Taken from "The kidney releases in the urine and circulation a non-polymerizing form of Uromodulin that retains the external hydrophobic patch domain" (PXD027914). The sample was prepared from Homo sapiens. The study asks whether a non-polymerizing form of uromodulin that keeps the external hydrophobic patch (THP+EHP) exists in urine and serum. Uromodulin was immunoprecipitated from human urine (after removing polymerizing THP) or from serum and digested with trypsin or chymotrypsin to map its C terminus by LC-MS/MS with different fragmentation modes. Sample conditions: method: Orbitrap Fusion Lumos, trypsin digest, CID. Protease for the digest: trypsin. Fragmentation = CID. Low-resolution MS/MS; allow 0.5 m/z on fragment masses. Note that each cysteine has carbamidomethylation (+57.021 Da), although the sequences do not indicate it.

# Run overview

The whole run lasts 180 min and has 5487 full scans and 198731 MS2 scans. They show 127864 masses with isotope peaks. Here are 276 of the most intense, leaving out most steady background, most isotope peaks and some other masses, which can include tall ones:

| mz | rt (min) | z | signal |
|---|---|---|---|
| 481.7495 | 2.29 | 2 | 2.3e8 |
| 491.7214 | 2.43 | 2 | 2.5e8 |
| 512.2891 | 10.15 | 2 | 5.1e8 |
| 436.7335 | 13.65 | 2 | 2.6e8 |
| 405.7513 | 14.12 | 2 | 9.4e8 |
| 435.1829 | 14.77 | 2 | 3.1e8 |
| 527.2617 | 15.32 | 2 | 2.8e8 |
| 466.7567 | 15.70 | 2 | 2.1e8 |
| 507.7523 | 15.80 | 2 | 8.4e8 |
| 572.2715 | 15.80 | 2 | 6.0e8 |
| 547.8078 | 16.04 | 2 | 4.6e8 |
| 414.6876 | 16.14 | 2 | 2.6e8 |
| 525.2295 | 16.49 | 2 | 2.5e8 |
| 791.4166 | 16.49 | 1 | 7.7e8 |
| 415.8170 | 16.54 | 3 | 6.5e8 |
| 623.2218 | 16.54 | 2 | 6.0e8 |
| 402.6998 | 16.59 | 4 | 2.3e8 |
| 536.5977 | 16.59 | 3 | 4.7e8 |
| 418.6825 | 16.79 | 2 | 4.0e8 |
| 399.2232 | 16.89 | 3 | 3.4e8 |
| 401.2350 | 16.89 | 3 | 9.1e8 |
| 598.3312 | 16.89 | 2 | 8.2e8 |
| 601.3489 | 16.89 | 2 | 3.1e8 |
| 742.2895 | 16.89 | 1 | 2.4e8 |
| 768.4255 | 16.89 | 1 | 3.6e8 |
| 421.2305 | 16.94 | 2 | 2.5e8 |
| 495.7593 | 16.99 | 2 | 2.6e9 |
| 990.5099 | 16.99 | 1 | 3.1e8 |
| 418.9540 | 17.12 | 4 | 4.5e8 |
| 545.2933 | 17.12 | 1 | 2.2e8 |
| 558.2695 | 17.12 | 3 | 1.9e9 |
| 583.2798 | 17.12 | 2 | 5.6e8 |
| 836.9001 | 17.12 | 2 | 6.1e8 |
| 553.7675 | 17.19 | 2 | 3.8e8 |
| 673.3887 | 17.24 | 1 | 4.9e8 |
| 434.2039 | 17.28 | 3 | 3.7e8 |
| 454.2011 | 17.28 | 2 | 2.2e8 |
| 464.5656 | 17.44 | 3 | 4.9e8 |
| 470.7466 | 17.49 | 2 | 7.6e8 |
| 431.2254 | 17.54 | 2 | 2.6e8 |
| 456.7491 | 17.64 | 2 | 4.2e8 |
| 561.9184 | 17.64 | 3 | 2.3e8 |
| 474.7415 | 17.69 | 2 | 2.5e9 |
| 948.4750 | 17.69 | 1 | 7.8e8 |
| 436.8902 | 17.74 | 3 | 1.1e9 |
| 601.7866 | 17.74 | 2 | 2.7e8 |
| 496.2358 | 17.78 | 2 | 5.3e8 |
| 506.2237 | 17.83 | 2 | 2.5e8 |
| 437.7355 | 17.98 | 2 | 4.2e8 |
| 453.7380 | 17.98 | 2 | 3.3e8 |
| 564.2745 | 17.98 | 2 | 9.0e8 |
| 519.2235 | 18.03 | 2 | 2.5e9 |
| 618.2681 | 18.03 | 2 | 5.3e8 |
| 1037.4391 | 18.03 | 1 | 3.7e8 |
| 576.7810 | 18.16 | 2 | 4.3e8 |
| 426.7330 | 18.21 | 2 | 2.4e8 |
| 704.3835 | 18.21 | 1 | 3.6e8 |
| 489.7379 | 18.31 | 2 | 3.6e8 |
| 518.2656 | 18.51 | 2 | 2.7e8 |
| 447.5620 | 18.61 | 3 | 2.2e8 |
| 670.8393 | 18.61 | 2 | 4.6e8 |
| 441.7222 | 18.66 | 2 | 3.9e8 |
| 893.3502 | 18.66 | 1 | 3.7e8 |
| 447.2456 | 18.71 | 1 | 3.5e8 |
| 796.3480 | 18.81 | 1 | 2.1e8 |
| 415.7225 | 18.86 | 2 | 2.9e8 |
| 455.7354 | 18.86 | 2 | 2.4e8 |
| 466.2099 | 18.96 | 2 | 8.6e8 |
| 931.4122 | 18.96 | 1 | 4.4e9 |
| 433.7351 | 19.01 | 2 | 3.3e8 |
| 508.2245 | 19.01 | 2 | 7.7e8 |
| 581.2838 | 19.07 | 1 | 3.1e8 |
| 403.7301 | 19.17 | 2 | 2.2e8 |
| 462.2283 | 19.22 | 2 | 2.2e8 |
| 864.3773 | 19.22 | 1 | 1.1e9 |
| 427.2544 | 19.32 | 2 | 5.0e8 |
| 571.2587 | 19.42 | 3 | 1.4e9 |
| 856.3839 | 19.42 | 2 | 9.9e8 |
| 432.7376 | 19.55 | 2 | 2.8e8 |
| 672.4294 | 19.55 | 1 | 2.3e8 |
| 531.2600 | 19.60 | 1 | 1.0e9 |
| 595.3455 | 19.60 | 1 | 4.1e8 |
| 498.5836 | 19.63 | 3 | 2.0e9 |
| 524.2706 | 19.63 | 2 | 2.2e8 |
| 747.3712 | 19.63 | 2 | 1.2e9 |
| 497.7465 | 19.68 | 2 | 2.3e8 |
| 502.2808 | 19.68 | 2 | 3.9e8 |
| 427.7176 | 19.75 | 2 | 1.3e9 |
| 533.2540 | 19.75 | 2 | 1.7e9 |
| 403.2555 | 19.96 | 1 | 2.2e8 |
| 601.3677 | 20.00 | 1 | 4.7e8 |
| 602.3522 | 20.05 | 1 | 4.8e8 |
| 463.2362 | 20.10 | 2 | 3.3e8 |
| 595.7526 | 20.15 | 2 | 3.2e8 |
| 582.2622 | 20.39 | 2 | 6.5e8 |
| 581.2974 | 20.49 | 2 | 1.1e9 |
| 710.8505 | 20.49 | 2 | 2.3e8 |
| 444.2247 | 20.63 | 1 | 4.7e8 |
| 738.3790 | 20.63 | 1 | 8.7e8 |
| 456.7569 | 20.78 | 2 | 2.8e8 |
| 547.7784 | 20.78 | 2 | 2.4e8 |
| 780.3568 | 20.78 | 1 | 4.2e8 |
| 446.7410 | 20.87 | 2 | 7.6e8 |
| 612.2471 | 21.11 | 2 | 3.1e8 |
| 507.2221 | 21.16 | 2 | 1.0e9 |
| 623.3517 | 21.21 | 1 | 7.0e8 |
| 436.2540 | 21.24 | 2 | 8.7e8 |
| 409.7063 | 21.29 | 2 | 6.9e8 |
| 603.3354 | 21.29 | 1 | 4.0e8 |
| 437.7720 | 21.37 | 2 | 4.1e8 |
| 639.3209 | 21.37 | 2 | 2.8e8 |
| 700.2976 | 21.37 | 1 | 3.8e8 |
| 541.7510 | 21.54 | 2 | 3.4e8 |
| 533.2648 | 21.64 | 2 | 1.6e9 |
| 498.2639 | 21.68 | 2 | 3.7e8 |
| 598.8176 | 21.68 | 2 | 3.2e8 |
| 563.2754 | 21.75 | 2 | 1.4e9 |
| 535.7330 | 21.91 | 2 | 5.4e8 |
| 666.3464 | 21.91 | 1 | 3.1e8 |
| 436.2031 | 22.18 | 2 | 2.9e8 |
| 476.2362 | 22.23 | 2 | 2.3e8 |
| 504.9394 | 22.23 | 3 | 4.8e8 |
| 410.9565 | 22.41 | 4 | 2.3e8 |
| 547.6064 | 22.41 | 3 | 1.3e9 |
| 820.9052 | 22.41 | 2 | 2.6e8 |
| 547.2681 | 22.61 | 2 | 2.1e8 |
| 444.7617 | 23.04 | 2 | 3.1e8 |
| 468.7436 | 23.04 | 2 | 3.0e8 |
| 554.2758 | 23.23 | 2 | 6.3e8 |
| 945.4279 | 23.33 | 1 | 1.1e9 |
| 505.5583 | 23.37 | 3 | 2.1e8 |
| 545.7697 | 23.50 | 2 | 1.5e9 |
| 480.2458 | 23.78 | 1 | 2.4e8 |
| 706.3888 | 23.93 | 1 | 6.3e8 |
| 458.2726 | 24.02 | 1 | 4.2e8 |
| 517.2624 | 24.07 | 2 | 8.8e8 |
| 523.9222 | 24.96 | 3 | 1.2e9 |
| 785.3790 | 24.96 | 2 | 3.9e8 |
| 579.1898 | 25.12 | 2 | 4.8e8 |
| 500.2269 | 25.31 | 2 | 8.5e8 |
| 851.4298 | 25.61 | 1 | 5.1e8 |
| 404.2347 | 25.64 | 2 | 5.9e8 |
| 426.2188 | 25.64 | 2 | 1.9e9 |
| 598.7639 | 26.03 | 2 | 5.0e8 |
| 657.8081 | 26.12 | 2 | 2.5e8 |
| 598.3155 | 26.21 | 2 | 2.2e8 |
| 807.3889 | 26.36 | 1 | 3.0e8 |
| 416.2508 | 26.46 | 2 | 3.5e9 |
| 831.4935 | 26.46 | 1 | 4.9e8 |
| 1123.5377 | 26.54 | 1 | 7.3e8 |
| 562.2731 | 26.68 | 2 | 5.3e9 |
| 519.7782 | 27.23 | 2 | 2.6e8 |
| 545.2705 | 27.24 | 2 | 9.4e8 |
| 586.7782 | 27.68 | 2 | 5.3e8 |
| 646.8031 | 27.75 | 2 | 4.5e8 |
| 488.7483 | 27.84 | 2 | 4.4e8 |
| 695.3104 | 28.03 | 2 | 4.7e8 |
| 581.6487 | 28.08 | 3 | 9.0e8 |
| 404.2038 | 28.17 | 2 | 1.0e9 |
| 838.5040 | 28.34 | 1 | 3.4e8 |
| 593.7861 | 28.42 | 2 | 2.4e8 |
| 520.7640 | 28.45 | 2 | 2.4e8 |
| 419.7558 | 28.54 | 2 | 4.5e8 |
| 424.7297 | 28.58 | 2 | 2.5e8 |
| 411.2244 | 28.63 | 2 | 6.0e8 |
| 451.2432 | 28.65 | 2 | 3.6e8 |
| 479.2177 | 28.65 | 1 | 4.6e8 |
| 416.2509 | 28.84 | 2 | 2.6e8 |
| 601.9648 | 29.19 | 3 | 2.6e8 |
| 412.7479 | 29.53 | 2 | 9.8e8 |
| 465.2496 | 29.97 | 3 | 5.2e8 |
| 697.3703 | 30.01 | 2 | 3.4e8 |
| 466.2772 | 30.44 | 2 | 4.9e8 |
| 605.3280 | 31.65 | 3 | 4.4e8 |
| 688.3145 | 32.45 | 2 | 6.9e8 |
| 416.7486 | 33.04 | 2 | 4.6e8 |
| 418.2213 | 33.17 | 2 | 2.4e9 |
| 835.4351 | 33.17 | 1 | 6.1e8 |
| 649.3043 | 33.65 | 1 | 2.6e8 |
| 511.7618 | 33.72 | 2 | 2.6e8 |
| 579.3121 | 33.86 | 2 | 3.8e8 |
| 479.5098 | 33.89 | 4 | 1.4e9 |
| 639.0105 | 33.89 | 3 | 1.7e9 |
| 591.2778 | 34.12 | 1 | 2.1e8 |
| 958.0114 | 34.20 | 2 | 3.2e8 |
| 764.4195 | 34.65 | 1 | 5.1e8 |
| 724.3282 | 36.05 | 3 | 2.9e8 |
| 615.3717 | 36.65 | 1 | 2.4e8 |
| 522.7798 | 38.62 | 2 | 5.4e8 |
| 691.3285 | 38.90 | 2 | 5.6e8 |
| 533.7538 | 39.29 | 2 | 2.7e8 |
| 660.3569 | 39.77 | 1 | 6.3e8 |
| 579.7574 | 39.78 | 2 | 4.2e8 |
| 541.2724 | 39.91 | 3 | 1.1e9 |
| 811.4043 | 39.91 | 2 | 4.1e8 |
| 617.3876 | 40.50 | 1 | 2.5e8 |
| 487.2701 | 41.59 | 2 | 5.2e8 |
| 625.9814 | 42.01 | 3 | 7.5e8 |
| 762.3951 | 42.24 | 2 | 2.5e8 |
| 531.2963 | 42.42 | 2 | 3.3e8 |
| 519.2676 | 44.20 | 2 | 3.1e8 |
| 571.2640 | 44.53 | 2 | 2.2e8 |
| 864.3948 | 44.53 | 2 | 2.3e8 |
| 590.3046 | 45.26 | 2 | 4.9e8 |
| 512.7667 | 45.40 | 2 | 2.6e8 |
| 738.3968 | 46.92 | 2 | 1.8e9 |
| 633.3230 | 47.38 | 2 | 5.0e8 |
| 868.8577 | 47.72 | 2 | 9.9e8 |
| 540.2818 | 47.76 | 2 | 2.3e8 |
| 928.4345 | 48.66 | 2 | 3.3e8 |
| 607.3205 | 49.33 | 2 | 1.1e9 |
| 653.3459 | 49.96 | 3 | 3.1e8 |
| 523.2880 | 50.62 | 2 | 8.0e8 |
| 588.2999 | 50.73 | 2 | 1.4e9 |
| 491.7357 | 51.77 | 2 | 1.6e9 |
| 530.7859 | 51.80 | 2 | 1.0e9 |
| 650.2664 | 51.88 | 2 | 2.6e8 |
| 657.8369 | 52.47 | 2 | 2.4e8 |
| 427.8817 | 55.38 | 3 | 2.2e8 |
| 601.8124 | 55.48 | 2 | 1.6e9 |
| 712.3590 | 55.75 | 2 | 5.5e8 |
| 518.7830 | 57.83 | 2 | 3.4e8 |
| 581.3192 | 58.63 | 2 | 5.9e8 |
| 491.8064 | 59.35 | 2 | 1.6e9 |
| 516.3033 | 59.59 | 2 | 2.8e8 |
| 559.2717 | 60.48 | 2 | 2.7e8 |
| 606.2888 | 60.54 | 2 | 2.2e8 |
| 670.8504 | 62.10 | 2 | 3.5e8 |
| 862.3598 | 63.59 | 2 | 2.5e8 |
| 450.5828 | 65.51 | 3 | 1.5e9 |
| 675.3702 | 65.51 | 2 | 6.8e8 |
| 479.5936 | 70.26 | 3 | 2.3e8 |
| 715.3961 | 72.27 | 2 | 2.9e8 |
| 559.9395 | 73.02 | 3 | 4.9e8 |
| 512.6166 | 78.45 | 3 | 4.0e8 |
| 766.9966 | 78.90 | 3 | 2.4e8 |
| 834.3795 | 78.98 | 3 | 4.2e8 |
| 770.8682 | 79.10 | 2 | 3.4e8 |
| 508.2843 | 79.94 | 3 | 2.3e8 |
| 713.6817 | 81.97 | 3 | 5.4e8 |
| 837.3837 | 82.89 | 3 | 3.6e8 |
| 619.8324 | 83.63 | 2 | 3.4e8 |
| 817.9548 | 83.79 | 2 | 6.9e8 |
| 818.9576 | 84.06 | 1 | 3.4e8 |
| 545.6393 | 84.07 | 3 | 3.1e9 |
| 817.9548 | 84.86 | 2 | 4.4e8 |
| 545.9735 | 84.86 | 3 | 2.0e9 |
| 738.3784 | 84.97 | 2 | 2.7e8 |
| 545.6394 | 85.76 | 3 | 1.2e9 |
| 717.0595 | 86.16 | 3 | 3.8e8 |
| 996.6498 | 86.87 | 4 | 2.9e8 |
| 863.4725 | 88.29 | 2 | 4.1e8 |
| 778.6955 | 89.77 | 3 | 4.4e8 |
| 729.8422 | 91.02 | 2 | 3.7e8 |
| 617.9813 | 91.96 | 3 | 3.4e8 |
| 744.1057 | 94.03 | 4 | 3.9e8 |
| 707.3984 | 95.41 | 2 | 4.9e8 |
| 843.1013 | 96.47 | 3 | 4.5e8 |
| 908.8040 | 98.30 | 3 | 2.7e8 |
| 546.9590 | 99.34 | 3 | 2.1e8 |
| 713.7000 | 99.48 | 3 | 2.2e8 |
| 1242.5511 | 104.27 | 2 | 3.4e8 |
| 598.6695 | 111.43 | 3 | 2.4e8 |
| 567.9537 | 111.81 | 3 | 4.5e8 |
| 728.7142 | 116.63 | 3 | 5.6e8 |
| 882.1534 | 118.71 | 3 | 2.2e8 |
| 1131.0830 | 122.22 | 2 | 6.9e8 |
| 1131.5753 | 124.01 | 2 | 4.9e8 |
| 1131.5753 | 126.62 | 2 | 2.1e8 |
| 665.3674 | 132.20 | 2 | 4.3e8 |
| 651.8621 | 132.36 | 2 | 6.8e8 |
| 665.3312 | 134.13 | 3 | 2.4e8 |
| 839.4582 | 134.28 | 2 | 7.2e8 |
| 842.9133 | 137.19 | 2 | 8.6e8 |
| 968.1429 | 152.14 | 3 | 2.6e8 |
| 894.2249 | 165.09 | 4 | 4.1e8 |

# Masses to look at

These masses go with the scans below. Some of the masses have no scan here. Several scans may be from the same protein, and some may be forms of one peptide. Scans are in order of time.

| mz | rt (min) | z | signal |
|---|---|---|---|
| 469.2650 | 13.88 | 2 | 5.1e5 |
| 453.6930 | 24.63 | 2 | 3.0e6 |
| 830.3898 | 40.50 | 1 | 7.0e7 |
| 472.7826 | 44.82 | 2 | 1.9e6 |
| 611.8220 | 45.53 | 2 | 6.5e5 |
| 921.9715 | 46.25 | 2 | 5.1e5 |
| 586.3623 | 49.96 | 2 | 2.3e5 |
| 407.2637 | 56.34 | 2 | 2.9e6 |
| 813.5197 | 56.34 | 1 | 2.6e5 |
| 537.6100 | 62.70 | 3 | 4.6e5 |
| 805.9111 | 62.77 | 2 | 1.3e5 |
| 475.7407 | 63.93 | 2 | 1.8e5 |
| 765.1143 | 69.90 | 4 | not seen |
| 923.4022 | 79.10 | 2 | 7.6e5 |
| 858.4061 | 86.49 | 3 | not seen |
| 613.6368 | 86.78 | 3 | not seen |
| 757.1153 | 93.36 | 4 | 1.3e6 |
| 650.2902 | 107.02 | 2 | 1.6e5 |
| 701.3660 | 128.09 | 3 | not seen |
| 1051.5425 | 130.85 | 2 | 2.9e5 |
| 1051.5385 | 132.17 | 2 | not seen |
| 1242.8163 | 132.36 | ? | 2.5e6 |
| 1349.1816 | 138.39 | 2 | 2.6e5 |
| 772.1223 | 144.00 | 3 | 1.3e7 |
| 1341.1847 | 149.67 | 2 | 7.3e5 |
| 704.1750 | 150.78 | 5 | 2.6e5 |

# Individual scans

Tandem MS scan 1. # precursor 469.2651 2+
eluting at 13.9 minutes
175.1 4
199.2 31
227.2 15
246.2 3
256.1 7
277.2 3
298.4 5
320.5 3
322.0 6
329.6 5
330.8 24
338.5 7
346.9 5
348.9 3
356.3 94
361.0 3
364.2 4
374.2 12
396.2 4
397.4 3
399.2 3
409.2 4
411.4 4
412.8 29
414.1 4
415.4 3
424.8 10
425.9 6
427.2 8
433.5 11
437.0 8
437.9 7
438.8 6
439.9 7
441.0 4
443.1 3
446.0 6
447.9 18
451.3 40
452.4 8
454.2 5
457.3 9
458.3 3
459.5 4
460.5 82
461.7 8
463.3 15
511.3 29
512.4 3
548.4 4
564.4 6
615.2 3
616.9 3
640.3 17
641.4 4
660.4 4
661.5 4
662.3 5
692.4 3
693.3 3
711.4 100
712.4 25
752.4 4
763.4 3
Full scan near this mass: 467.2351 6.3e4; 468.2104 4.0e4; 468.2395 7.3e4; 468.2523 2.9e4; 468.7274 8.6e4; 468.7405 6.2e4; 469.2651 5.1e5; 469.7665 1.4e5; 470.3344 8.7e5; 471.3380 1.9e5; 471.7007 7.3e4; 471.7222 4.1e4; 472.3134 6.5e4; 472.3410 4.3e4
Ranked matches:
1. LIAEHQAR [99%]
Source protein: Tryptophan--tRNA ligase, cytoplasmic (WARS1, P23381)
What each peak is: 175.1 (y1+), 246.2 (y2+), 374.2 (y3+), 511.3 (y4+), 640.3 (y5+), 711.4 (y6+), 356.3 (y6++), 412.8 (y7++), 227.2 (b2+), 298.4 (b3+), 427.2 (b4+), 564.4 (b5+), 692.4 (b6+), 763.4 (b7+), 693.3 (y6-H2O+), 409.2 (b4-H2O+), 199.2 (a2+), 460.5 (parent-H2O++), 512.4 (y4+ isotope), 641.4 (y5+ isotope), 712.4 (y6+ isotope)

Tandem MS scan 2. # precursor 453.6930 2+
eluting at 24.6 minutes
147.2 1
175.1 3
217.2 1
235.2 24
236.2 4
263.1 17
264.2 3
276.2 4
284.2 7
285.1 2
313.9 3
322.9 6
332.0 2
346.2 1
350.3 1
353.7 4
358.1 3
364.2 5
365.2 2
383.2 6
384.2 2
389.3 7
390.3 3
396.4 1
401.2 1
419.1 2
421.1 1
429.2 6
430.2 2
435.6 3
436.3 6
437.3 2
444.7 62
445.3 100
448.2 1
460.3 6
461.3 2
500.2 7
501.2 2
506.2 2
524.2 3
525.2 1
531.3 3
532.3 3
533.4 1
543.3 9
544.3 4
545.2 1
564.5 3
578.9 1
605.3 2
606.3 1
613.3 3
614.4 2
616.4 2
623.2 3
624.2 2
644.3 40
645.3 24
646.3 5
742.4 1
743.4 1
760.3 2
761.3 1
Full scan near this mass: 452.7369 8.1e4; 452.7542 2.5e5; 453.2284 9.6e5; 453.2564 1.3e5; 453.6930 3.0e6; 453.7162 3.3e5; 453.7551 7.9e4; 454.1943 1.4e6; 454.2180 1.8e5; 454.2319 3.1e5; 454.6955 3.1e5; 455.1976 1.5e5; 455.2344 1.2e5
Ranked matches:
1. DFTCVHQ [99%]
Source protein: Plasma protease C1 inhibitor (SERPING1, P05155)
What each peak is: 284.2 (y2+), 383.2 (y3+), 543.3 (y4+), 644.3 (y5+), 263.1 (b2+), 364.2 (b3+), 524.2 (b4+), 623.2 (b5+), 235.2 (a2+), 444.7 (parent-H2O++), 384.2 (y3+ isotope), 544.3 (y4+ isotope)

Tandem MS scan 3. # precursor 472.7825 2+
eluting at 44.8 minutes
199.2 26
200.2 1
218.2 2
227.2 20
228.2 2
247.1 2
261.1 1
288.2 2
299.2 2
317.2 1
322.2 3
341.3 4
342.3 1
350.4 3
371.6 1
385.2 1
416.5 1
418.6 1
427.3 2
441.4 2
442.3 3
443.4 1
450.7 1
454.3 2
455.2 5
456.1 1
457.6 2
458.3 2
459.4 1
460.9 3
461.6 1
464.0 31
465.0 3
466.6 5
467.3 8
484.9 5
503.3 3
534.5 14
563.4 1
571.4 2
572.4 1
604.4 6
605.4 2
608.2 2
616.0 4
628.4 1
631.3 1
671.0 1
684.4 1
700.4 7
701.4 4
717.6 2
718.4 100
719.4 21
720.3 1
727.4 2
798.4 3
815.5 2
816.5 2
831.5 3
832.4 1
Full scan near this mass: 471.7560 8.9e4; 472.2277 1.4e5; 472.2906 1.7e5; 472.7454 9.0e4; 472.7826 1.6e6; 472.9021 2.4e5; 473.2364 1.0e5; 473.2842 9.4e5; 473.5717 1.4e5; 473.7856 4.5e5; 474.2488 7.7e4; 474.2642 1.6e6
Ranked matches:
1. LINTWVAK [99%]
Source protein: Plasma protease C1 inhibitor (SERPING1, P05155)
What each peak is: 503.3 (y4+), 604.4 (y5+), 718.4 (y6+), 831.5 (y7+), 227.2 (b2+), 341.3 (b3+), 442.3 (b4+), 798.4 (b7+), 700.4 (y6-H2O+), 199.2 (a2+), 464.0 (parent-H2O++), 443.4 (b4+ isotope), 605.4 (y5+ isotope), 719.4 (y6+ isotope), 832.4 (y7+ isotope)

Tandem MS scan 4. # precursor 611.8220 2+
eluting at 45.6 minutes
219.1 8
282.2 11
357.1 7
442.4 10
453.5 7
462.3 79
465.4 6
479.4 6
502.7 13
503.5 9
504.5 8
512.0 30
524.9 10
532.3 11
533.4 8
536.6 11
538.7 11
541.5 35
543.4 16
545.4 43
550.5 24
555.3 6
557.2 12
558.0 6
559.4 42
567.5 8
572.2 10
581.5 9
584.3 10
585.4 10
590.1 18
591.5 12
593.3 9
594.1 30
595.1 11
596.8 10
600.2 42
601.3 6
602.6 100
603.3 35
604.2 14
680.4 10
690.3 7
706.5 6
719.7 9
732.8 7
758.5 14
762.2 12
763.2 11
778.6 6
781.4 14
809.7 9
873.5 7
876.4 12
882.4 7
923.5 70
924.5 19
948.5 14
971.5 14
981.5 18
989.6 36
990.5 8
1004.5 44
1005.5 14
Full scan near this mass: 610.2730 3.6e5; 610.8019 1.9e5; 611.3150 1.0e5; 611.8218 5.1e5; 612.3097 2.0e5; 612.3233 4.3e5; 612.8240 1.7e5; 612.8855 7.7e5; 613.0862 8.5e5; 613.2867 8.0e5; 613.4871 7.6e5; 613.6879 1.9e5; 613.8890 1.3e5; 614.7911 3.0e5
Ranked matches:
1. IKVTTSQDMLS [99%]
Source protein: Plasma protease C1 inhibitor (SERPING1, P05155)
What each peak is: 219.1 (y2+), 465.4 (y4+), 593.3 (y5+), 680.4 (y6+), 781.4 (y7+), 882.4 (y8+), 981.5 (y9+), 555.3 (y10++), 442.4 (b4+), 543.4 (b5+), 758.5 (b7+), 873.5 (b8+), 1004.5 (b9+), 559.4 (b10++), 602.6 (parent-H2O++), 1005.5 (b9+ isotope)

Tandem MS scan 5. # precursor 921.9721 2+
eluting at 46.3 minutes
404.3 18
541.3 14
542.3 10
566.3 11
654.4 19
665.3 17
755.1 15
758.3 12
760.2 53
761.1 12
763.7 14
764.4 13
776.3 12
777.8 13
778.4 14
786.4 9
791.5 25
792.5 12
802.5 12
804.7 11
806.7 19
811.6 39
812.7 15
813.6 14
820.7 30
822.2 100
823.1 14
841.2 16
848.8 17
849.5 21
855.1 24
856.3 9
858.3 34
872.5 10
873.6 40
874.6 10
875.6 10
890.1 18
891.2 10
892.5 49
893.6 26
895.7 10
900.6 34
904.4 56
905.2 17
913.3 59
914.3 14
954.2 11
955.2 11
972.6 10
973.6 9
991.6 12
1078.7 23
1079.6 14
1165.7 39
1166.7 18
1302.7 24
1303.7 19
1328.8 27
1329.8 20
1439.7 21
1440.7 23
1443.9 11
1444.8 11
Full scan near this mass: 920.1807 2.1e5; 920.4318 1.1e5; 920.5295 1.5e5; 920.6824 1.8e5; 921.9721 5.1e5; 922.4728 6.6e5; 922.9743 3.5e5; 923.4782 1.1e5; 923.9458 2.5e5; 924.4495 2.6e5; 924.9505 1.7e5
Ranked matches:
1. TVAQN[Deamidated]YSSVTHLHSIGK [80%]
2. TVAQ[Deamidated]NYSSVTHLHSIGK [5%]
Source protein: Carboxypeptidase M (CPM, P14384)
What each peak is for the leading candidate: 404.3 (y4+), 541.3 (y5+), 654.4 (y6+), 791.5 (y7+), 892.5 (y8+), 991.6 (y9+), 1078.7 (y10+), 1165.7 (y11+), 1328.8 (y12+), 1443.9 (y13+), 822.2 (y15++), 1302.7 (b12+), 1439.7 (b13+), 913.3 (parent-H2O++), 792.5 (y7+ isotope), 893.6 (y8+ isotope), 1079.6 (y10+ isotope), 1166.7 (y11+ isotope), 1303.7 (b12+ isotope), 1329.8 (y12+ isotope), 1440.7 (b13+ isotope), 1444.8 (y13+ isotope)

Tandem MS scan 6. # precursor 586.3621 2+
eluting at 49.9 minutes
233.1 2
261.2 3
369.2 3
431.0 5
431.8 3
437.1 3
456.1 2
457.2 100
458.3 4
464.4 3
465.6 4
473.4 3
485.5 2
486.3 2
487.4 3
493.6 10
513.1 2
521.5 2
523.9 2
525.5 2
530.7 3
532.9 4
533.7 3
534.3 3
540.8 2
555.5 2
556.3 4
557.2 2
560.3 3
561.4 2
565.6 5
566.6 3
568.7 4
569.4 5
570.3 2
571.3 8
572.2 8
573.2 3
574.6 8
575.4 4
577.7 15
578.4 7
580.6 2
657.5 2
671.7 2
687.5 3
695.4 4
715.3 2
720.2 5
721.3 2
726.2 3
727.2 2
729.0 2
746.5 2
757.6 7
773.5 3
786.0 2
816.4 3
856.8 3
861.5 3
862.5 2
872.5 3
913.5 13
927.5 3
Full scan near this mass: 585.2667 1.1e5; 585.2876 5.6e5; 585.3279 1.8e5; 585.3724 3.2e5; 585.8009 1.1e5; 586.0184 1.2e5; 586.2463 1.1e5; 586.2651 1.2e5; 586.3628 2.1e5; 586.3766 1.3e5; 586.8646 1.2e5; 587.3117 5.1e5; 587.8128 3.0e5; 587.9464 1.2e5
Ranked matches:
1. DALGKLSAKIR [90%]
Source protein: Leucine-rich repeat-containing protein 3 (LRRC3, Q9BY71)
What each peak is: 487.4 (y4+), 574.6 (y5+), 687.5 (y6+), 872.5 (y8+), 493.6 (y9++), 556.3 (y5-H2O+), 457.2 (a5+), 577.7 (parent-H2O++), 575.4 (y5+ isotope)

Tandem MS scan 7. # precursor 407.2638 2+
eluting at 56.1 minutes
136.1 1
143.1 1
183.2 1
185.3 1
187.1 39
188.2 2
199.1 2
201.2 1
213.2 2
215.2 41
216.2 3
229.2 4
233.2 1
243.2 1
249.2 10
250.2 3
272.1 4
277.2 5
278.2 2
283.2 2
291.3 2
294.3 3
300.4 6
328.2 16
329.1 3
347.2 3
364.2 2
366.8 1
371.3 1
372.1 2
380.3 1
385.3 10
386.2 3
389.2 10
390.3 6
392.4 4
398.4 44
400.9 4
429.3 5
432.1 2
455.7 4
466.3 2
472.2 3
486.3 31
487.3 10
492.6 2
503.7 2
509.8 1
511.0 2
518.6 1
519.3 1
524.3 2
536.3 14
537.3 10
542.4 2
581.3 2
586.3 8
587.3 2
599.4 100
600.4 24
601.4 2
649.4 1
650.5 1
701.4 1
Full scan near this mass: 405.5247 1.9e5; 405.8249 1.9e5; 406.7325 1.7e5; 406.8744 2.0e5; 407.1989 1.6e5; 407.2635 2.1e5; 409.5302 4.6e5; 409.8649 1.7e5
Ranked matches:
1. TLLTLPR [90%]
Source protein: Plasma protease C1 inhibitor (SERPING1, P05155)
What each peak is: 272.1 (y2+), 385.3 (y3+), 486.3 (y4+), 599.4 (y5+), 215.2 (b2+), 328.2 (b3+), 429.3 (b4+), 524.3 (b5-H2O+), 187.1 (a2+), 398.4 (parent-H2O++), 386.2 (y3+ isotope), 487.3 (y4+ isotope), 600.4 (y5+ isotope)

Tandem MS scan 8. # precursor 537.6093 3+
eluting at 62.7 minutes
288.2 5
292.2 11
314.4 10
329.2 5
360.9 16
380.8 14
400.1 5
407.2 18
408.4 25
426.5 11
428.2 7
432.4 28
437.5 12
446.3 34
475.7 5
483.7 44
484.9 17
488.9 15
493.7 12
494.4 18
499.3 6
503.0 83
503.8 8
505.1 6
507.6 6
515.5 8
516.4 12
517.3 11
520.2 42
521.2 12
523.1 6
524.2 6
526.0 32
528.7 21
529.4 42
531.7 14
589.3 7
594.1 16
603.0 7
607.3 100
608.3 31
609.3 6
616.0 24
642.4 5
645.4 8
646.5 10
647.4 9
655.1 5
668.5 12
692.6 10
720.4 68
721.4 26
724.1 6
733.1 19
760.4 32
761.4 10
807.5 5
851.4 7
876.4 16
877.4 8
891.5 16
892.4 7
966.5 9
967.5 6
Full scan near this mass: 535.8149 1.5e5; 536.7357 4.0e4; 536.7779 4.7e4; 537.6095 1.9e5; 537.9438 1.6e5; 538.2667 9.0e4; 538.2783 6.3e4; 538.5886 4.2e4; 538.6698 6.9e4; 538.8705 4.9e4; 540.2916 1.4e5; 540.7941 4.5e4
Ranked matches:
1. KVTTSQDMLSIMEK [99%]
Source protein: Plasma protease C1 inhibitor (SERPING1, P05155)
What each peak is: 407.2 (y3+), 520.2 (y4+), 607.3 (y5+), 720.4 (y6+), 360.9 (y6++), 851.4 (y7+), 426.5 (y7++), 966.5 (y8+), 483.7 (y8++), 692.6 (y12++), 329.2 (b3+), 645.4 (b6+), 760.4 (b7+), 380.8 (b7++), 891.5 (b8+), 446.3 (b8++), 503.0 (b9++), 603.0 (b11++), 668.5 (b12++), 589.3 (y5-H2O+), 499.3 (b5-H2O+), 493.7 (b9-H2O++), 733.1 (b13++ or y13-H2O++), 531.7 (parent-H2O+++), 521.2 (y4+ isotope), 608.3 (y5+ isotope), 721.4 (y6+ isotope), 761.4 (b7+ isotope), 892.4 (b8+ isotope), 967.5 (y8+ isotope)

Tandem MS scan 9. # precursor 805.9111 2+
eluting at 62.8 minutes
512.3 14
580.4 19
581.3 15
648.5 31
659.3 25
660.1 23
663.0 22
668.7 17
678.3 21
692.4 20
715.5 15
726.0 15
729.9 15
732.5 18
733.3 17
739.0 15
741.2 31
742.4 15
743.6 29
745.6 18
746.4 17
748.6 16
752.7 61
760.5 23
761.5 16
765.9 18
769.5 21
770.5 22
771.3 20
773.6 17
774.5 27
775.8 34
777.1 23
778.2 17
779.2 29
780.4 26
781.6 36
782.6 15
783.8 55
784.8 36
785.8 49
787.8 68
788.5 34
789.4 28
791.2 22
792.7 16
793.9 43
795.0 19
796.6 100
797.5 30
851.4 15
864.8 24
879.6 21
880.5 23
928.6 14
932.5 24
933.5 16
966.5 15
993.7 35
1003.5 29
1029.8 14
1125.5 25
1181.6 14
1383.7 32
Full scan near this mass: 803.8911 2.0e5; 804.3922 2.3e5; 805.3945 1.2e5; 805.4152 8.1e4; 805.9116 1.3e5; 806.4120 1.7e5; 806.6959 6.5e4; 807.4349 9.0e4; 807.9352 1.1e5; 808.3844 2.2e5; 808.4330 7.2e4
Ranked matches:
1. KVTTSQDMLSIMEK [40%]
Source protein: Plasma protease C1 inhibitor (SERPING1, P05155), if the peptide is right
What each peak is: 851.4 (y7+), 966.5 (y8+), 1181.6 (y10+), 1383.7 (y12+), 692.4 (y12++), 760.5 (b7+), 796.6 (parent-H2O++)

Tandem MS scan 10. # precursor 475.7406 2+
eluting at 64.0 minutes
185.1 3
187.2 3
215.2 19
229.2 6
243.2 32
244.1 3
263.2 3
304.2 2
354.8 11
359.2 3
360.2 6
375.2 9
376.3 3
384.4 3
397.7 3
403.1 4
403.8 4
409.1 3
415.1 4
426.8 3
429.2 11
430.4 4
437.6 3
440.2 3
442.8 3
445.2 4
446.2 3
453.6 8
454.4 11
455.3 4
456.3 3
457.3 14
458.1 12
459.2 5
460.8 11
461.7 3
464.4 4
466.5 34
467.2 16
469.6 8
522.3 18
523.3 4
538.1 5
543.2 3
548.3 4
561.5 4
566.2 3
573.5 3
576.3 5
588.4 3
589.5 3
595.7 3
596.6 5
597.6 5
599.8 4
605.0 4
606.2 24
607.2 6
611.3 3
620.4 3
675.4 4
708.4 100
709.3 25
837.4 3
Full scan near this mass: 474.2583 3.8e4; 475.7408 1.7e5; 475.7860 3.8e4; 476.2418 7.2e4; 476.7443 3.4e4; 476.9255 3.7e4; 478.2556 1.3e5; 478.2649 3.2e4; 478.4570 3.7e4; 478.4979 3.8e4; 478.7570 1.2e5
Ranked matches:
1. LEWFAER [90%]
2. LETM[Oxidation]ERR [10%]
Source protein: EH domain-containing protein 1 (EHD1, Q9H4M9) (or a close relative)
What each peak is for the leading candidate: 304.2 (y2+), 375.2 (y3+), 522.3 (y4+), 708.4 (y5+), 354.8 (y5++), 837.4 (y6+), 243.2 (b2+), 429.2 (b3+), 576.3 (b4+), 215.2 (a2+), 548.3 (a4+), 466.5 (parent-H2O++), 376.3 (y3+ isotope), 430.4 (b3+ isotope), 523.3 (y4+ isotope), 709.3 (y5+ isotope)

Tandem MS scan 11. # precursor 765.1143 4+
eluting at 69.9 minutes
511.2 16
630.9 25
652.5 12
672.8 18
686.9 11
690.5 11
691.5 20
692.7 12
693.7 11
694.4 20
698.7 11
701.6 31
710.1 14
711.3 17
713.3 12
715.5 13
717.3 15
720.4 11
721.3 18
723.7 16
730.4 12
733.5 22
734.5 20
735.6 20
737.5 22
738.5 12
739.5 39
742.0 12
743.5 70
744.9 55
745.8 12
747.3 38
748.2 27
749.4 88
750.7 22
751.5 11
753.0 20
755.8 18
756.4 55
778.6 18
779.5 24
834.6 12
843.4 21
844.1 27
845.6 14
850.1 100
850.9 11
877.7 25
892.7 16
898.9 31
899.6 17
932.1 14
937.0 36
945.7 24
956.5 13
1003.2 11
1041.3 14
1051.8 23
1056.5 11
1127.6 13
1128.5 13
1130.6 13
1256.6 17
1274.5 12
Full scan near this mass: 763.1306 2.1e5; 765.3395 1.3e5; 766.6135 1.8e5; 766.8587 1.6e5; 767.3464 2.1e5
Ranked matches:
1. IHIM[Oxidation]PSM[Oxidation]NPDGFEAVKKPDCYYSIGR [90%]
Source protein: Carboxypeptidase M (CPM, P14384)
What each peak is: 1130.6 (y9+), 743.5 (y12++), 843.4 (y14++), 945.7 (y16++), 1003.2 (y17++), 1051.8 (y18++), 701.6 (y18+++), 739.5 (y19+++), 850.1 (y22+++), 898.9 (y23+++), 511.2 (b4+), 956.5 (b8+), 686.9 (b12++)

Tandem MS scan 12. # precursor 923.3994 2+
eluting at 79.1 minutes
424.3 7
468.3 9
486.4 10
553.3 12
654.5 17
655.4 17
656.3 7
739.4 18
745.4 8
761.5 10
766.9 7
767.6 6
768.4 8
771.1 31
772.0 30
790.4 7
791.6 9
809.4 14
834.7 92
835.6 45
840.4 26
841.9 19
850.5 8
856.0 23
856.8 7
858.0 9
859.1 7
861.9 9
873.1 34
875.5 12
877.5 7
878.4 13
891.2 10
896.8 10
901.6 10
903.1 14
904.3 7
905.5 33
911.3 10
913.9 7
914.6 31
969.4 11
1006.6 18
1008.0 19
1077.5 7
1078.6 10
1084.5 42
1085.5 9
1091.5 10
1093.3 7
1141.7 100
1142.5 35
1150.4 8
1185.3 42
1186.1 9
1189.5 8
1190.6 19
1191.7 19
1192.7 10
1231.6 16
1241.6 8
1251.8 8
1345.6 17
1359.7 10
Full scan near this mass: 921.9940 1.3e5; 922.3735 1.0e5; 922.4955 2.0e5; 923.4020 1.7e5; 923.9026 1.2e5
Ranked matches:
1. IDGSQNFN[Deamidated]ETWENYK [99%]
Source protein: Angiopoietin-related protein 3 (ANGPTL3, Q9Y5C1)
What each peak is: 424.3 (y3+), 553.3 (y4+), 739.4 (y5+), 840.4 (y6+), 969.4 (y7+), 1084.5 (y8+), 1231.6 (y9+), 1345.6 (y10+), 809.4 (y13++), 877.5 (b8+), 1006.6 (b9+), 745.4 (b7-NH3+), 914.6 (parent-H2O++), 1085.5 (y8+ isotope)

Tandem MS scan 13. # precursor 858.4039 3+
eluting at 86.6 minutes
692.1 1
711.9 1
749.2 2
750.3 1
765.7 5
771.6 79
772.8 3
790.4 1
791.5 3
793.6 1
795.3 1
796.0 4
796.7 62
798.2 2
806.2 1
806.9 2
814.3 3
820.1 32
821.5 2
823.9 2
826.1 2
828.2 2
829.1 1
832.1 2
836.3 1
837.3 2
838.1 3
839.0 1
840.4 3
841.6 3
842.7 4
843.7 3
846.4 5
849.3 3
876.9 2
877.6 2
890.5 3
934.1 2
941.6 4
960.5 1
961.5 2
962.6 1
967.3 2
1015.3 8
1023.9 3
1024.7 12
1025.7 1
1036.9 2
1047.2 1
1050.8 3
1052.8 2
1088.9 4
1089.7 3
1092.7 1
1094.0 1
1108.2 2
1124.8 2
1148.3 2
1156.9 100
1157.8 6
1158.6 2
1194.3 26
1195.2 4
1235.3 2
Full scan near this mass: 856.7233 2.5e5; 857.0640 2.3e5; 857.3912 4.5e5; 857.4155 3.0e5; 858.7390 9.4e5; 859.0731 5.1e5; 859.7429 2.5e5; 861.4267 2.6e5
Ranked matches:
1. NFPDAFEYNN[Deamidated]VSRQPETVAVM[Oxidation]K [35%]
2. NFPDAFEYN[Deamidated]NVSRQPETVAVM[Oxidation]K [30%]
3. NFPDAFEYNNVSRQ[Deamidated]PETVAVM[Oxidation]K [20%]
Source protein: Carboxypeptidase M (CPM, P14384)
What each peak is for the leading candidate: 890.5 (y8+), 876.9 (y15++), 941.6 (y16++), 1015.3 (y17++), 1108.2 (y19++), 1156.9 (y20++), 771.6 (y20+++)

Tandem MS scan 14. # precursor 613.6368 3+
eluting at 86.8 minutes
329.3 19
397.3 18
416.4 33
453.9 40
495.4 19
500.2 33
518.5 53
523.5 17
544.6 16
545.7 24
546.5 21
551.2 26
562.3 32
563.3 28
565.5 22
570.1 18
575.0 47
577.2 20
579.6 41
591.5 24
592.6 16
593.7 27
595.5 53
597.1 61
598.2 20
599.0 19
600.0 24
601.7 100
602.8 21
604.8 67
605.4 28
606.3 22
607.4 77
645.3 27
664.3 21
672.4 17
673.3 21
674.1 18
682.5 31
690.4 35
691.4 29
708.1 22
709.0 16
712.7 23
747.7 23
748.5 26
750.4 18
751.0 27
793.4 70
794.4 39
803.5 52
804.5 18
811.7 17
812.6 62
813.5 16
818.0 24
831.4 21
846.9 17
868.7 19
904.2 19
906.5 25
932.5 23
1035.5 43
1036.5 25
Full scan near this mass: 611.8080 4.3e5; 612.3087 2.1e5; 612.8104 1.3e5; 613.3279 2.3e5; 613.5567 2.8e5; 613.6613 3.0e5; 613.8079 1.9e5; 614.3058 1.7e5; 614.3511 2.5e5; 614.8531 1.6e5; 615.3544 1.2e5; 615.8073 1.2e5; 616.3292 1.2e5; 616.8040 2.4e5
Ranked matches:
1. MCRTLEDQ[Deamidated]LSELKSK [55%]
Source protein: Myosin-2 (MYH2, Q9UKX2), if the peptide is right
What each peak is: 906.5 (b7+), 453.9 (b7++), 1035.5 (b8+), 518.5 (b8++), 575.0 (b9++), 803.5 (b13++), 846.9 (b14++), 645.3 (b5-NH3+), 1036.5 (b8+ isotope)

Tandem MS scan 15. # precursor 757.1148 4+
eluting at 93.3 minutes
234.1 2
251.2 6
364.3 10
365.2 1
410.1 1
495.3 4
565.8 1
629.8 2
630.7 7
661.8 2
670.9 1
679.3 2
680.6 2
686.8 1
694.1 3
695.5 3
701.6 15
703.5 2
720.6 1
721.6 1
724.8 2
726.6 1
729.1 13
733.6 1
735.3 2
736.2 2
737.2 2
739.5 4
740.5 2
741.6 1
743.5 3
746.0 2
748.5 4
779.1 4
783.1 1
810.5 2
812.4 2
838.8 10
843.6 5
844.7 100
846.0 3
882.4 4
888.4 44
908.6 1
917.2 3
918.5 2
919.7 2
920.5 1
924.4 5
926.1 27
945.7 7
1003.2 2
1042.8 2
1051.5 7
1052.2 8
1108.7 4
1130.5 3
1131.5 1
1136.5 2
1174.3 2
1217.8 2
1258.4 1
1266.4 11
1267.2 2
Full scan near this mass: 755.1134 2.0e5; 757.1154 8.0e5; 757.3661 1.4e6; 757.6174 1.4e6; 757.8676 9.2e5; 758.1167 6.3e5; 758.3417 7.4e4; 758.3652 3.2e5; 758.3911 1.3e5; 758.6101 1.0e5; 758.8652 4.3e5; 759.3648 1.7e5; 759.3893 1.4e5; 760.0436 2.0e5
Compared with scan 11, this peptide measures about 32.00 Da lighter. Shared peaks include that scan's y9+, y12++, y14++, y16++, y17++, y18++ and y18+++. Shifted by that mass, divided by the ion's charge: that scan's b8+ to 924.4, y23+++ to 888.4.
Ranked matches:
1. IHIMPSMNPDGFEAVKKPDCYYSIGR [99%]
Source protein: Carboxypeptidase M (CPM, P14384)
What each peak is: 1130.5 (y9+), 694.1 (y11++), 743.5 (y12++), 779.1 (y13++), 843.6 (y14++), 917.2 (y15++), 945.7 (y16++), 1003.2 (y17++), 1051.5 (y18++), 701.6 (y18+++), 1108.7 (y19++), 1266.4 (y22++), 844.7 (y22+++), 888.4 (y23+++), 926.1 (y24+++), 251.2 (b2+), 364.3 (b3+), 495.3 (b4+), 924.4 (b8+), 838.8 (y22-H2O+++ or y22-NH3+++), 365.2 (b3+ isotope), 1131.5 (y9+ isotope)

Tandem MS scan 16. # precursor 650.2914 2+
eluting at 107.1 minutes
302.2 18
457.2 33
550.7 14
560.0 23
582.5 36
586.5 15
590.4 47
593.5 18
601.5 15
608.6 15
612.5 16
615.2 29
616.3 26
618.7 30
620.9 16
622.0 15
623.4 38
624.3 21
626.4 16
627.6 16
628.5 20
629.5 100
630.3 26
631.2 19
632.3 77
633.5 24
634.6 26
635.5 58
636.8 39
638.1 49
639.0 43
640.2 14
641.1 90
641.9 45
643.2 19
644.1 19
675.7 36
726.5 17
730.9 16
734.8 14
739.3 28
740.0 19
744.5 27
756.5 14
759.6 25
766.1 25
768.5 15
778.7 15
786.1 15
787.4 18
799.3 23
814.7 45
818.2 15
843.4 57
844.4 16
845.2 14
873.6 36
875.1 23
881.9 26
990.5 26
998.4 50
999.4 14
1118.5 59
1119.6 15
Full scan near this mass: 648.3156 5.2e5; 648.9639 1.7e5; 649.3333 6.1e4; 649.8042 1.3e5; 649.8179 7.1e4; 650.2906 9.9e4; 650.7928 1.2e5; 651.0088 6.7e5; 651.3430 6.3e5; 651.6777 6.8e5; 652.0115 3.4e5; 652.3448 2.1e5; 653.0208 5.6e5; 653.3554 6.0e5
Ranked matches:
1. SLTPDDDVFQY [99%]
Source protein: Carboxypeptidase M (CPM, P14384)
What each peak is: 457.2 (y3+), 998.4 (y8+), 302.2 (b3+), 843.4 (b8+), 990.5 (b9+), 1118.5 (b10+), 641.1 (parent-H2O++), 844.4 (b8+ isotope), 999.4 (y8+ isotope), 1119.6 (b10+ isotope)

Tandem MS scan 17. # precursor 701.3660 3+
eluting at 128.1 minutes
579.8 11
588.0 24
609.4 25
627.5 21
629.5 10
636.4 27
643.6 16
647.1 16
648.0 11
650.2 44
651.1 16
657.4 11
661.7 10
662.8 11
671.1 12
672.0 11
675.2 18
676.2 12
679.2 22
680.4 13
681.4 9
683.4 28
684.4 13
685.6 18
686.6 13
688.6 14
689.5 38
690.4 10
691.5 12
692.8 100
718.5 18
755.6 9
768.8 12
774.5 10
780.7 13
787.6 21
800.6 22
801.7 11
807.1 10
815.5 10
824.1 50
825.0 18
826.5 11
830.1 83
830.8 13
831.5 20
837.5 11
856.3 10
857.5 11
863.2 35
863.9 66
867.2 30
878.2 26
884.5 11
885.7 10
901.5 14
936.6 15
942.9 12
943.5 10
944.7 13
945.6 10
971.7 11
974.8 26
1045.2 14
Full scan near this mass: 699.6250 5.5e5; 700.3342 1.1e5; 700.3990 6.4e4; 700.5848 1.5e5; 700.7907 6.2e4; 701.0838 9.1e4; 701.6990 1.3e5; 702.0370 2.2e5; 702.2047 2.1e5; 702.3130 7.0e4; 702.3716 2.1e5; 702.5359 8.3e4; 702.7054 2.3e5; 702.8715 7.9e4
Ranked matches:
1. VLSN[Deamidated]NSDANLELINTWVAK [25%]
2. VLSNNSDAN[Deamidated]LELINTWVAK [25%]
3. VLSNN[Deamidated]SDANLELINTWVAK [25%]
Source protein: Plasma protease C1 inhibitor (SERPING1, P05155), if the peptide is right
What each peak is for the leading candidate: 718.5 (y6+), 831.5 (y7+), 944.7 (y8+), 787.6 (y14++), 579.8 (b11++), 636.4 (b12++), 692.8 (b13++), 800.6 (b15++)

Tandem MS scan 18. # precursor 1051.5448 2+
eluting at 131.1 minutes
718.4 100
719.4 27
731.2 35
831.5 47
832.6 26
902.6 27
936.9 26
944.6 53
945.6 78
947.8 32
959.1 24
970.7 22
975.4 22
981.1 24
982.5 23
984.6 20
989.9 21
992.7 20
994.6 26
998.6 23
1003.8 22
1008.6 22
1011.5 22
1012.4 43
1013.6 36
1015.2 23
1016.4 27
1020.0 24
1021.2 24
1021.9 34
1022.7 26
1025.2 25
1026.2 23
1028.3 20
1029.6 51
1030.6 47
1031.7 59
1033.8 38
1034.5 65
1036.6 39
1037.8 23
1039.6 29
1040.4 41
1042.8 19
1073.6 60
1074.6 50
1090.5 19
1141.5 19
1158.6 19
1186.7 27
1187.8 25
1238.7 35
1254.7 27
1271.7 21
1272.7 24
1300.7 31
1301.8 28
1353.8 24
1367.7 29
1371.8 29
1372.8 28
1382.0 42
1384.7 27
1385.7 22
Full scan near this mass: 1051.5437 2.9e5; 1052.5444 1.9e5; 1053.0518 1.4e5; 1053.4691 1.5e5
Ranked matches:
1. VLSN[Deamidated]NSDANLELINTWVAK [50%]
2. VLSNN[Deamidated]SDANLELINTWVAK [35%]
Source protein: Plasma protease C1 inhibitor (SERPING1, P05155), if the peptide is right
What each peak is for the leading candidate: 718.4 (y6+), 831.5 (y7+), 944.6 (y8+), 1073.6 (y9+), 1186.7 (y10+), 1300.7 (y11+), 1371.8 (y12+), 945.6 (y17++), 1029.6 (b10+), 1158.6 (b11+), 1271.7 (b12+), 1384.7 (b13+), 1353.8 (y12-H2O+), 1011.5 (b10-H2O+), 1141.5 (b11-NH3+), 1367.7 (b13-NH3+), 1042.8 (parent-H2O++), 719.4 (y6+ isotope), 832.6 (y7+ isotope), 1074.6 (y9+ isotope), 1187.8 (y10+ isotope), 1301.8 (y11+ isotope), 1372.8 (y12+ isotope), 1385.7 (b13+ isotope)

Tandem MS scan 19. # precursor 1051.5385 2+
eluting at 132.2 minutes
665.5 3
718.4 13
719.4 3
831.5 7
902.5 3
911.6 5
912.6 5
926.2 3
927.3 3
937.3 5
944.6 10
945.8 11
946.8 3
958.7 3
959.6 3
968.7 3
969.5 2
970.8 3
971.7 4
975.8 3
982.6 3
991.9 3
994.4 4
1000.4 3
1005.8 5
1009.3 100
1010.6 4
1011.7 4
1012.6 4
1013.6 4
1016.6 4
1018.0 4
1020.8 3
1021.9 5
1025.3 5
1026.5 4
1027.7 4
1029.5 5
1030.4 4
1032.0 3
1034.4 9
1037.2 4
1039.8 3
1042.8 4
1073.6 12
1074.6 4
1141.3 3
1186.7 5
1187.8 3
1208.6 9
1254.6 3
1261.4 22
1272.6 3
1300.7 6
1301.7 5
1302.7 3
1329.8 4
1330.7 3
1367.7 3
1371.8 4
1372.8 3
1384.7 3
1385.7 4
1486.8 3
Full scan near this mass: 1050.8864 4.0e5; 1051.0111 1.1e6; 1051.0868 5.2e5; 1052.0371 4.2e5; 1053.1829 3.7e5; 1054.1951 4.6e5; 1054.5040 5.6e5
Relative to scan 3, the neutral mass is about 1157.51 Da heavier. Recurring here: scan 3's y6+ and y7+. Moved by the same mass: that scan's b2+ to 1384.7 (b13+ here).
Ranked matches:
1. VLSN[Deamidated]NSDANLELINTWVAK [50%]
2. VLSNN[Deamidated]SDANLELINTWVAK [45%]
Source protein: Plasma protease C1 inhibitor (SERPING1, P05155)
What each peak is for the leading candidate: 718.4 (y6+), 831.5 (y7+), 944.6 (y8+), 1073.6 (y9+), 1186.7 (y10+), 1300.7 (y11+), 1371.8 (y12+), 1486.8 (y13+), 945.8 (y17++), 1029.5 (b10+), 1384.7 (b13+), 1012.6 (b10-NH3+), 1254.6 (b12-NH3+), 1367.7 (b13-NH3+), 719.4 (y6+ isotope), 1074.6 (y9+ isotope), 1187.8 (y10+ isotope), 1301.7 (y11+ isotope), 1372.8 (y12+ isotope)

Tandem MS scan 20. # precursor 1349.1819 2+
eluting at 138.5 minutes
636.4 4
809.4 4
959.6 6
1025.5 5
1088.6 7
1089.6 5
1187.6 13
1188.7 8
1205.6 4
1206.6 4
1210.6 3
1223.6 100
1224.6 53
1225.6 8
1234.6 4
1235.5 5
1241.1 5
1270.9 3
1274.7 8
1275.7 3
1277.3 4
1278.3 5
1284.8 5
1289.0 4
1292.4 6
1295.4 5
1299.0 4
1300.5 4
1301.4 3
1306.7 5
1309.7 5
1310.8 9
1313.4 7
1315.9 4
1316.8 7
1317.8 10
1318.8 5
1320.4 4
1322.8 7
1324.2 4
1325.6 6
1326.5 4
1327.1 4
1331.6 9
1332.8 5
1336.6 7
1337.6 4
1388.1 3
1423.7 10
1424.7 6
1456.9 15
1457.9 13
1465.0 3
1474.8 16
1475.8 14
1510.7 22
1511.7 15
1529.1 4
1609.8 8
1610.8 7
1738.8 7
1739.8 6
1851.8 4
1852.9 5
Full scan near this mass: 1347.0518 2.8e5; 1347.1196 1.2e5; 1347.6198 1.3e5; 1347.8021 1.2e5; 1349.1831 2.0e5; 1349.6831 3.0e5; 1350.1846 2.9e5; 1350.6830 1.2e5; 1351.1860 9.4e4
Ranked matches:
1. M[Oxidation]LFVEPILEVSSLPTTN[Deamidated]STTNSATK [80%]
2. M[Oxidation]LFVEPILEVSSLPTTNSTTN[Deamidated]SATK [5%]
Source protein: Plasma protease C1 inhibitor (SERPING1, P05155)
What each peak is for the leading candidate: 809.4 (y8+), 1025.5 (y10+), 1223.6 (y12+), 1336.6 (y13+), 1423.7 (y14+), 1510.7 (y15+), 1609.8 (y16+), 1738.8 (y17+), 1851.8 (y18+), 636.4 (b5+), 959.6 (b8+), 1088.6 (b9+), 1187.6 (b10+), 1274.7 (b11+), 1474.8 (b13+), 1205.6 (y12-H2O+), 1456.9 (b13-H2O+), 1089.6 (b9+ isotope), 1188.7 (b10+ isotope), 1224.6 (y12+ isotope), 1337.6 (y13+ isotope), 1424.7 (y14+ isotope), 1457.9 (b13-H2O+ isotope), 1475.8 (b13+ isotope), 1511.7 (y15+ isotope), 1610.8 (y16+ isotope), 1739.8 (y17+ isotope)

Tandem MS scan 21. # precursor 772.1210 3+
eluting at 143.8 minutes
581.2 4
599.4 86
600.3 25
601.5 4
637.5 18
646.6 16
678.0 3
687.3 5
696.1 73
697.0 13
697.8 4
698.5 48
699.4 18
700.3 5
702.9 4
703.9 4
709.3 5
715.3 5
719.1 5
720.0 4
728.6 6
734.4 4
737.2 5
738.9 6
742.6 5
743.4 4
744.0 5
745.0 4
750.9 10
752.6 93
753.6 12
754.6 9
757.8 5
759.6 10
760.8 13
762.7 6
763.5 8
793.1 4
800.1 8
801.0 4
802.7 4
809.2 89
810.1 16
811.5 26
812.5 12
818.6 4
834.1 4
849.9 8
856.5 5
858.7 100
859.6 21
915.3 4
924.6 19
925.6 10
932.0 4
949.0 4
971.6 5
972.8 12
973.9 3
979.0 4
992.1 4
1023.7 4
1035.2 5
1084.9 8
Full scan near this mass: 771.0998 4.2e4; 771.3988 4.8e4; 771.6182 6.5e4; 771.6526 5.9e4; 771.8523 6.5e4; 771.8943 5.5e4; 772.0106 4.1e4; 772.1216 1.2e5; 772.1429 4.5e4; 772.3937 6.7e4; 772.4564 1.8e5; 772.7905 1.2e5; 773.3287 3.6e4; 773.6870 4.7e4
Ranked matches:
1. VGQLQLSHN[Deamidated]LSLVILVPQNLK [45%]
2. VGQ[Deamidated]LQLSHNLSLVILVPQNLK [20%]
3. VGQLQ[Deamidated]LSHNLSLVILVPQNLK [20%]
Source protein: Plasma protease C1 inhibitor (SERPING1, P05155)
What each peak is for the leading candidate: 599.4 (y5+), 698.5 (y6+), 811.5 (y7+), 924.6 (y8+), 1023.7 (y9+), 646.6 (b12++), 696.1 (b13++), 752.6 (b14++), 809.2 (b15++), 858.7 (b16++), 1084.9 (b20++), 637.5 (b12-H2O++), 800.1 (b15-H2O++), 600.3 (y5+ isotope), 699.4 (y6+ isotope), 812.5 (y7+ isotope), 925.6 (y8+ isotope)

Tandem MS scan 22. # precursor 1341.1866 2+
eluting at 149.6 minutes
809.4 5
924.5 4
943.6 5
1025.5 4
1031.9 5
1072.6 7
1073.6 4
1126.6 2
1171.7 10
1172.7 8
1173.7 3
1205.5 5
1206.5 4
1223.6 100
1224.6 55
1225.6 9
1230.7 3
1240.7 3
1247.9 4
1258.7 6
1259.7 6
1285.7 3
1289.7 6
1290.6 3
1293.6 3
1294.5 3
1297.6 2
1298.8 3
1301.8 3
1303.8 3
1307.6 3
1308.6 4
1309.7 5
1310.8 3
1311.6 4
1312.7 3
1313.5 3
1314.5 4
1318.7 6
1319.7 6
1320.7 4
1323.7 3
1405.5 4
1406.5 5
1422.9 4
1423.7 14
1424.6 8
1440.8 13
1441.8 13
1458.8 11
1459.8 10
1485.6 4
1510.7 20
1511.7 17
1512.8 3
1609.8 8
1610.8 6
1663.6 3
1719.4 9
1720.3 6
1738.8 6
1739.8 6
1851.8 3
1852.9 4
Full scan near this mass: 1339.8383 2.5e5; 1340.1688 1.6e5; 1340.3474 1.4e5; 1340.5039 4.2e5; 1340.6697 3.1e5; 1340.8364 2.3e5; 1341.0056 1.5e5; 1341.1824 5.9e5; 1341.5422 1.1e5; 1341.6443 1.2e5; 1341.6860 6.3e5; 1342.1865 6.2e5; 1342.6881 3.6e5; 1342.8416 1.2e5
Ranked matches:
1. MLFVEPILEVSSLPTTN[Deamidated]STTNSATK [75%]
2. MLFVEPILEVSSLPTTNSTTN[Deamidated]SATK [10%]
Source protein: Plasma protease C1 inhibitor (SERPING1, P05155)
What each peak is for the leading candidate: 809.4 (y8+), 924.5 (y9+), 1025.5 (y10+), 1126.6 (y11+), 1223.6 (y12+), 1423.7 (y14+), 1510.7 (y15+), 1609.8 (y16+), 1738.8 (y17+), 943.6 (b8+), 1072.6 (b9+), 1171.7 (b10+), 1258.7 (b11+), 1458.8 (b13+), 1205.5 (y12-H2O+), 1318.7 (y13-H2O+), 1319.7 (y13-NH3+), 1240.7 (b11-H2O+), 1440.8 (b13-H2O+), 1230.7 (a11+), 1073.6 (b9+ isotope), 1172.7 (b10+ isotope), 1224.6 (y12+ isotope), 1259.7 (b11+ isotope), 1320.7 (y13-NH3+ isotope), 1424.6 (y14+ isotope), 1441.8 (b13-H2O+ isotope), 1459.8 (b13+ isotope), 1511.7 (y15+ isotope), 1610.8 (y16+ isotope), 1739.8 (y17+ isotope)

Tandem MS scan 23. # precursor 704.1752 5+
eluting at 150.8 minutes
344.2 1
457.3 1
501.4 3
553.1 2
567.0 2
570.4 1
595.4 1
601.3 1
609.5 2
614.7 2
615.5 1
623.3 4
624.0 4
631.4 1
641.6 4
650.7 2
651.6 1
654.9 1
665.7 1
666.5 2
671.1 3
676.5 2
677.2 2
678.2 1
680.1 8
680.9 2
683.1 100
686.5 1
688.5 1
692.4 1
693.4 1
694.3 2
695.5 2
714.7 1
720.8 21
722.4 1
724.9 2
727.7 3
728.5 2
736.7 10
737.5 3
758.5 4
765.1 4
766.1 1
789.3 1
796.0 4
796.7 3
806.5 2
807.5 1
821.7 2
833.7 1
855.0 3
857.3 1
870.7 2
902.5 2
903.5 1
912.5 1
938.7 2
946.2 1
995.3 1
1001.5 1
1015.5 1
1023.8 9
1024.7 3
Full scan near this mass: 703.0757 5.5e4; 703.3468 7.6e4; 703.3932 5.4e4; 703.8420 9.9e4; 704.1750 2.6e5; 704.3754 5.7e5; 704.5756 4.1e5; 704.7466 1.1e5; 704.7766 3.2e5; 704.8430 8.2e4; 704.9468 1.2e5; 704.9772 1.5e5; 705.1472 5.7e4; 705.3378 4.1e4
Ranked matches:
1. TNKYGEYYLLLLPGSYIIN[Deamidated]VTVPGHDPHITK [75%]
2. TN[Deamidated]KYGEYYLLLLPGSYIINVTVPGHDPHITK [10%]
Source protein: Carboxypeptidase M (CPM, P14384)
What each peak is for the leading candidate: 765.1 (y14++), 821.7 (y15++), 1023.8 (y19++), 683.1 (y19+++), 720.8 (y20+++), 796.0 (y22+++), 567.0 (b9++), 623.3 (b10++), 680.1 (b11++), 736.7 (b12++)

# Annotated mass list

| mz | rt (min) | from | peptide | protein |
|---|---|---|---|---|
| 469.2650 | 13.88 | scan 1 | LIAEHQAR | WARS1 |
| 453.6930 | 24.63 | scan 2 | DFTCVHQ | SERPING1 |
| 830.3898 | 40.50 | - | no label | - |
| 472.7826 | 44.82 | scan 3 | LINTWVAK | SERPING1 |
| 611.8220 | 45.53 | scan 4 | IKVTTSQDMLS | SERPING1 |
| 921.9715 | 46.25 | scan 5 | TVAQN[Deamidated]YSSVTHLHSIGK (site uncertain) | CPM |
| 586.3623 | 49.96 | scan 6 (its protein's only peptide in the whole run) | DALGKLSAKIR | LRRC3 (rests on one peptide) |
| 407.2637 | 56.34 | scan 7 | TLLTLPR | SERPING1 |
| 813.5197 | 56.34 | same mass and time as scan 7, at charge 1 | TLLTLPR | SERPING1 |
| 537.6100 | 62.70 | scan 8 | KVTTSQDMLSIMEK | SERPING1 |
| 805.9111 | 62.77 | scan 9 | KVTTSQDMLSIMEK (only a guess) | SERPING1, if the peptide is right |
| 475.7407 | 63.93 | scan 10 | LEWFAER | EHD1 (or a close relative) |
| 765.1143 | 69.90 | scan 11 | IHIM[Oxidation]PSM[Oxidation]NPDGFEAVKKPDCYYSIGR | CPM |
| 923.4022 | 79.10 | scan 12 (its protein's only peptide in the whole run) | IDGSQNFN[Deamidated]ETWENYK | ANGPTL3 (rests on one peptide) |
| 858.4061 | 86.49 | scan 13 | NFPDAFEYNN[Deamidated]VSRQPETVAVM[Oxidation]K (site uncertain) | CPM |
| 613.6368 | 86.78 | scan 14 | MCRTLEDQ[Deamidated]LSELKSK (uncertain) | MYH2, if the peptide is right |
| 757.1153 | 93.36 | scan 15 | IHIMPSMNPDGFEAVKKPDCYYSIGR | CPM |
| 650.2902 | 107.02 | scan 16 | SLTPDDDVFQY | CPM |
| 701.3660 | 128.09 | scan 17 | VLSN[Deamidated]NSDANLELINTWVAK (only a guess) | SERPING1, if the peptide is right |
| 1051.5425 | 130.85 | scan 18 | VLSN[Deamidated]NSDANLELINTWVAK (only a guess) | SERPING1, if the peptide is right |
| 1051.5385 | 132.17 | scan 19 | VLSN[Deamidated]NSDANLELINTWVAK (site uncertain) | SERPING1 |
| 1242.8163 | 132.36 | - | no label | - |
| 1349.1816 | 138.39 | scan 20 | M[Oxidation]LFVEPILEVSSLPTTN[Deamidated]STTNSATK (site uncertain) | SERPING1 |
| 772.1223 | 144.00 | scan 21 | VGQLQLSHN[Deamidated]LSLVILVPQNLK (site uncertain) | SERPING1 |
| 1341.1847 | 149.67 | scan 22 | MLFVEPILEVSSLPTTN[Deamidated]STTNSATK (site uncertain) | SERPING1 |
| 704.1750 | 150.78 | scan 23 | TNKYGEYYLLLLPGSYIIN[Deamidated]VTVPGHDPHITK (site uncertain) | CPM |

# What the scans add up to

- Scans 2, 3, 4, 7, 8, 19, 20, 21 and 22: 8 peptides of Plasma protease C1 inhibitor (SERPING1, P05155). These scans cover residues 53-77, 202-208, 250-268, 344-364 and 394-415 of its 500 residues. Scans 9, 17 and 18 may belong here too.
- Scans 5, 11, 13, 15, 16 and 23: 5 peptides of Carboxypeptidase M (CPM, P14384). These scans cover residues 34-50, 119-144, 155-176, 214-224 and 345-375 of its 443 residues.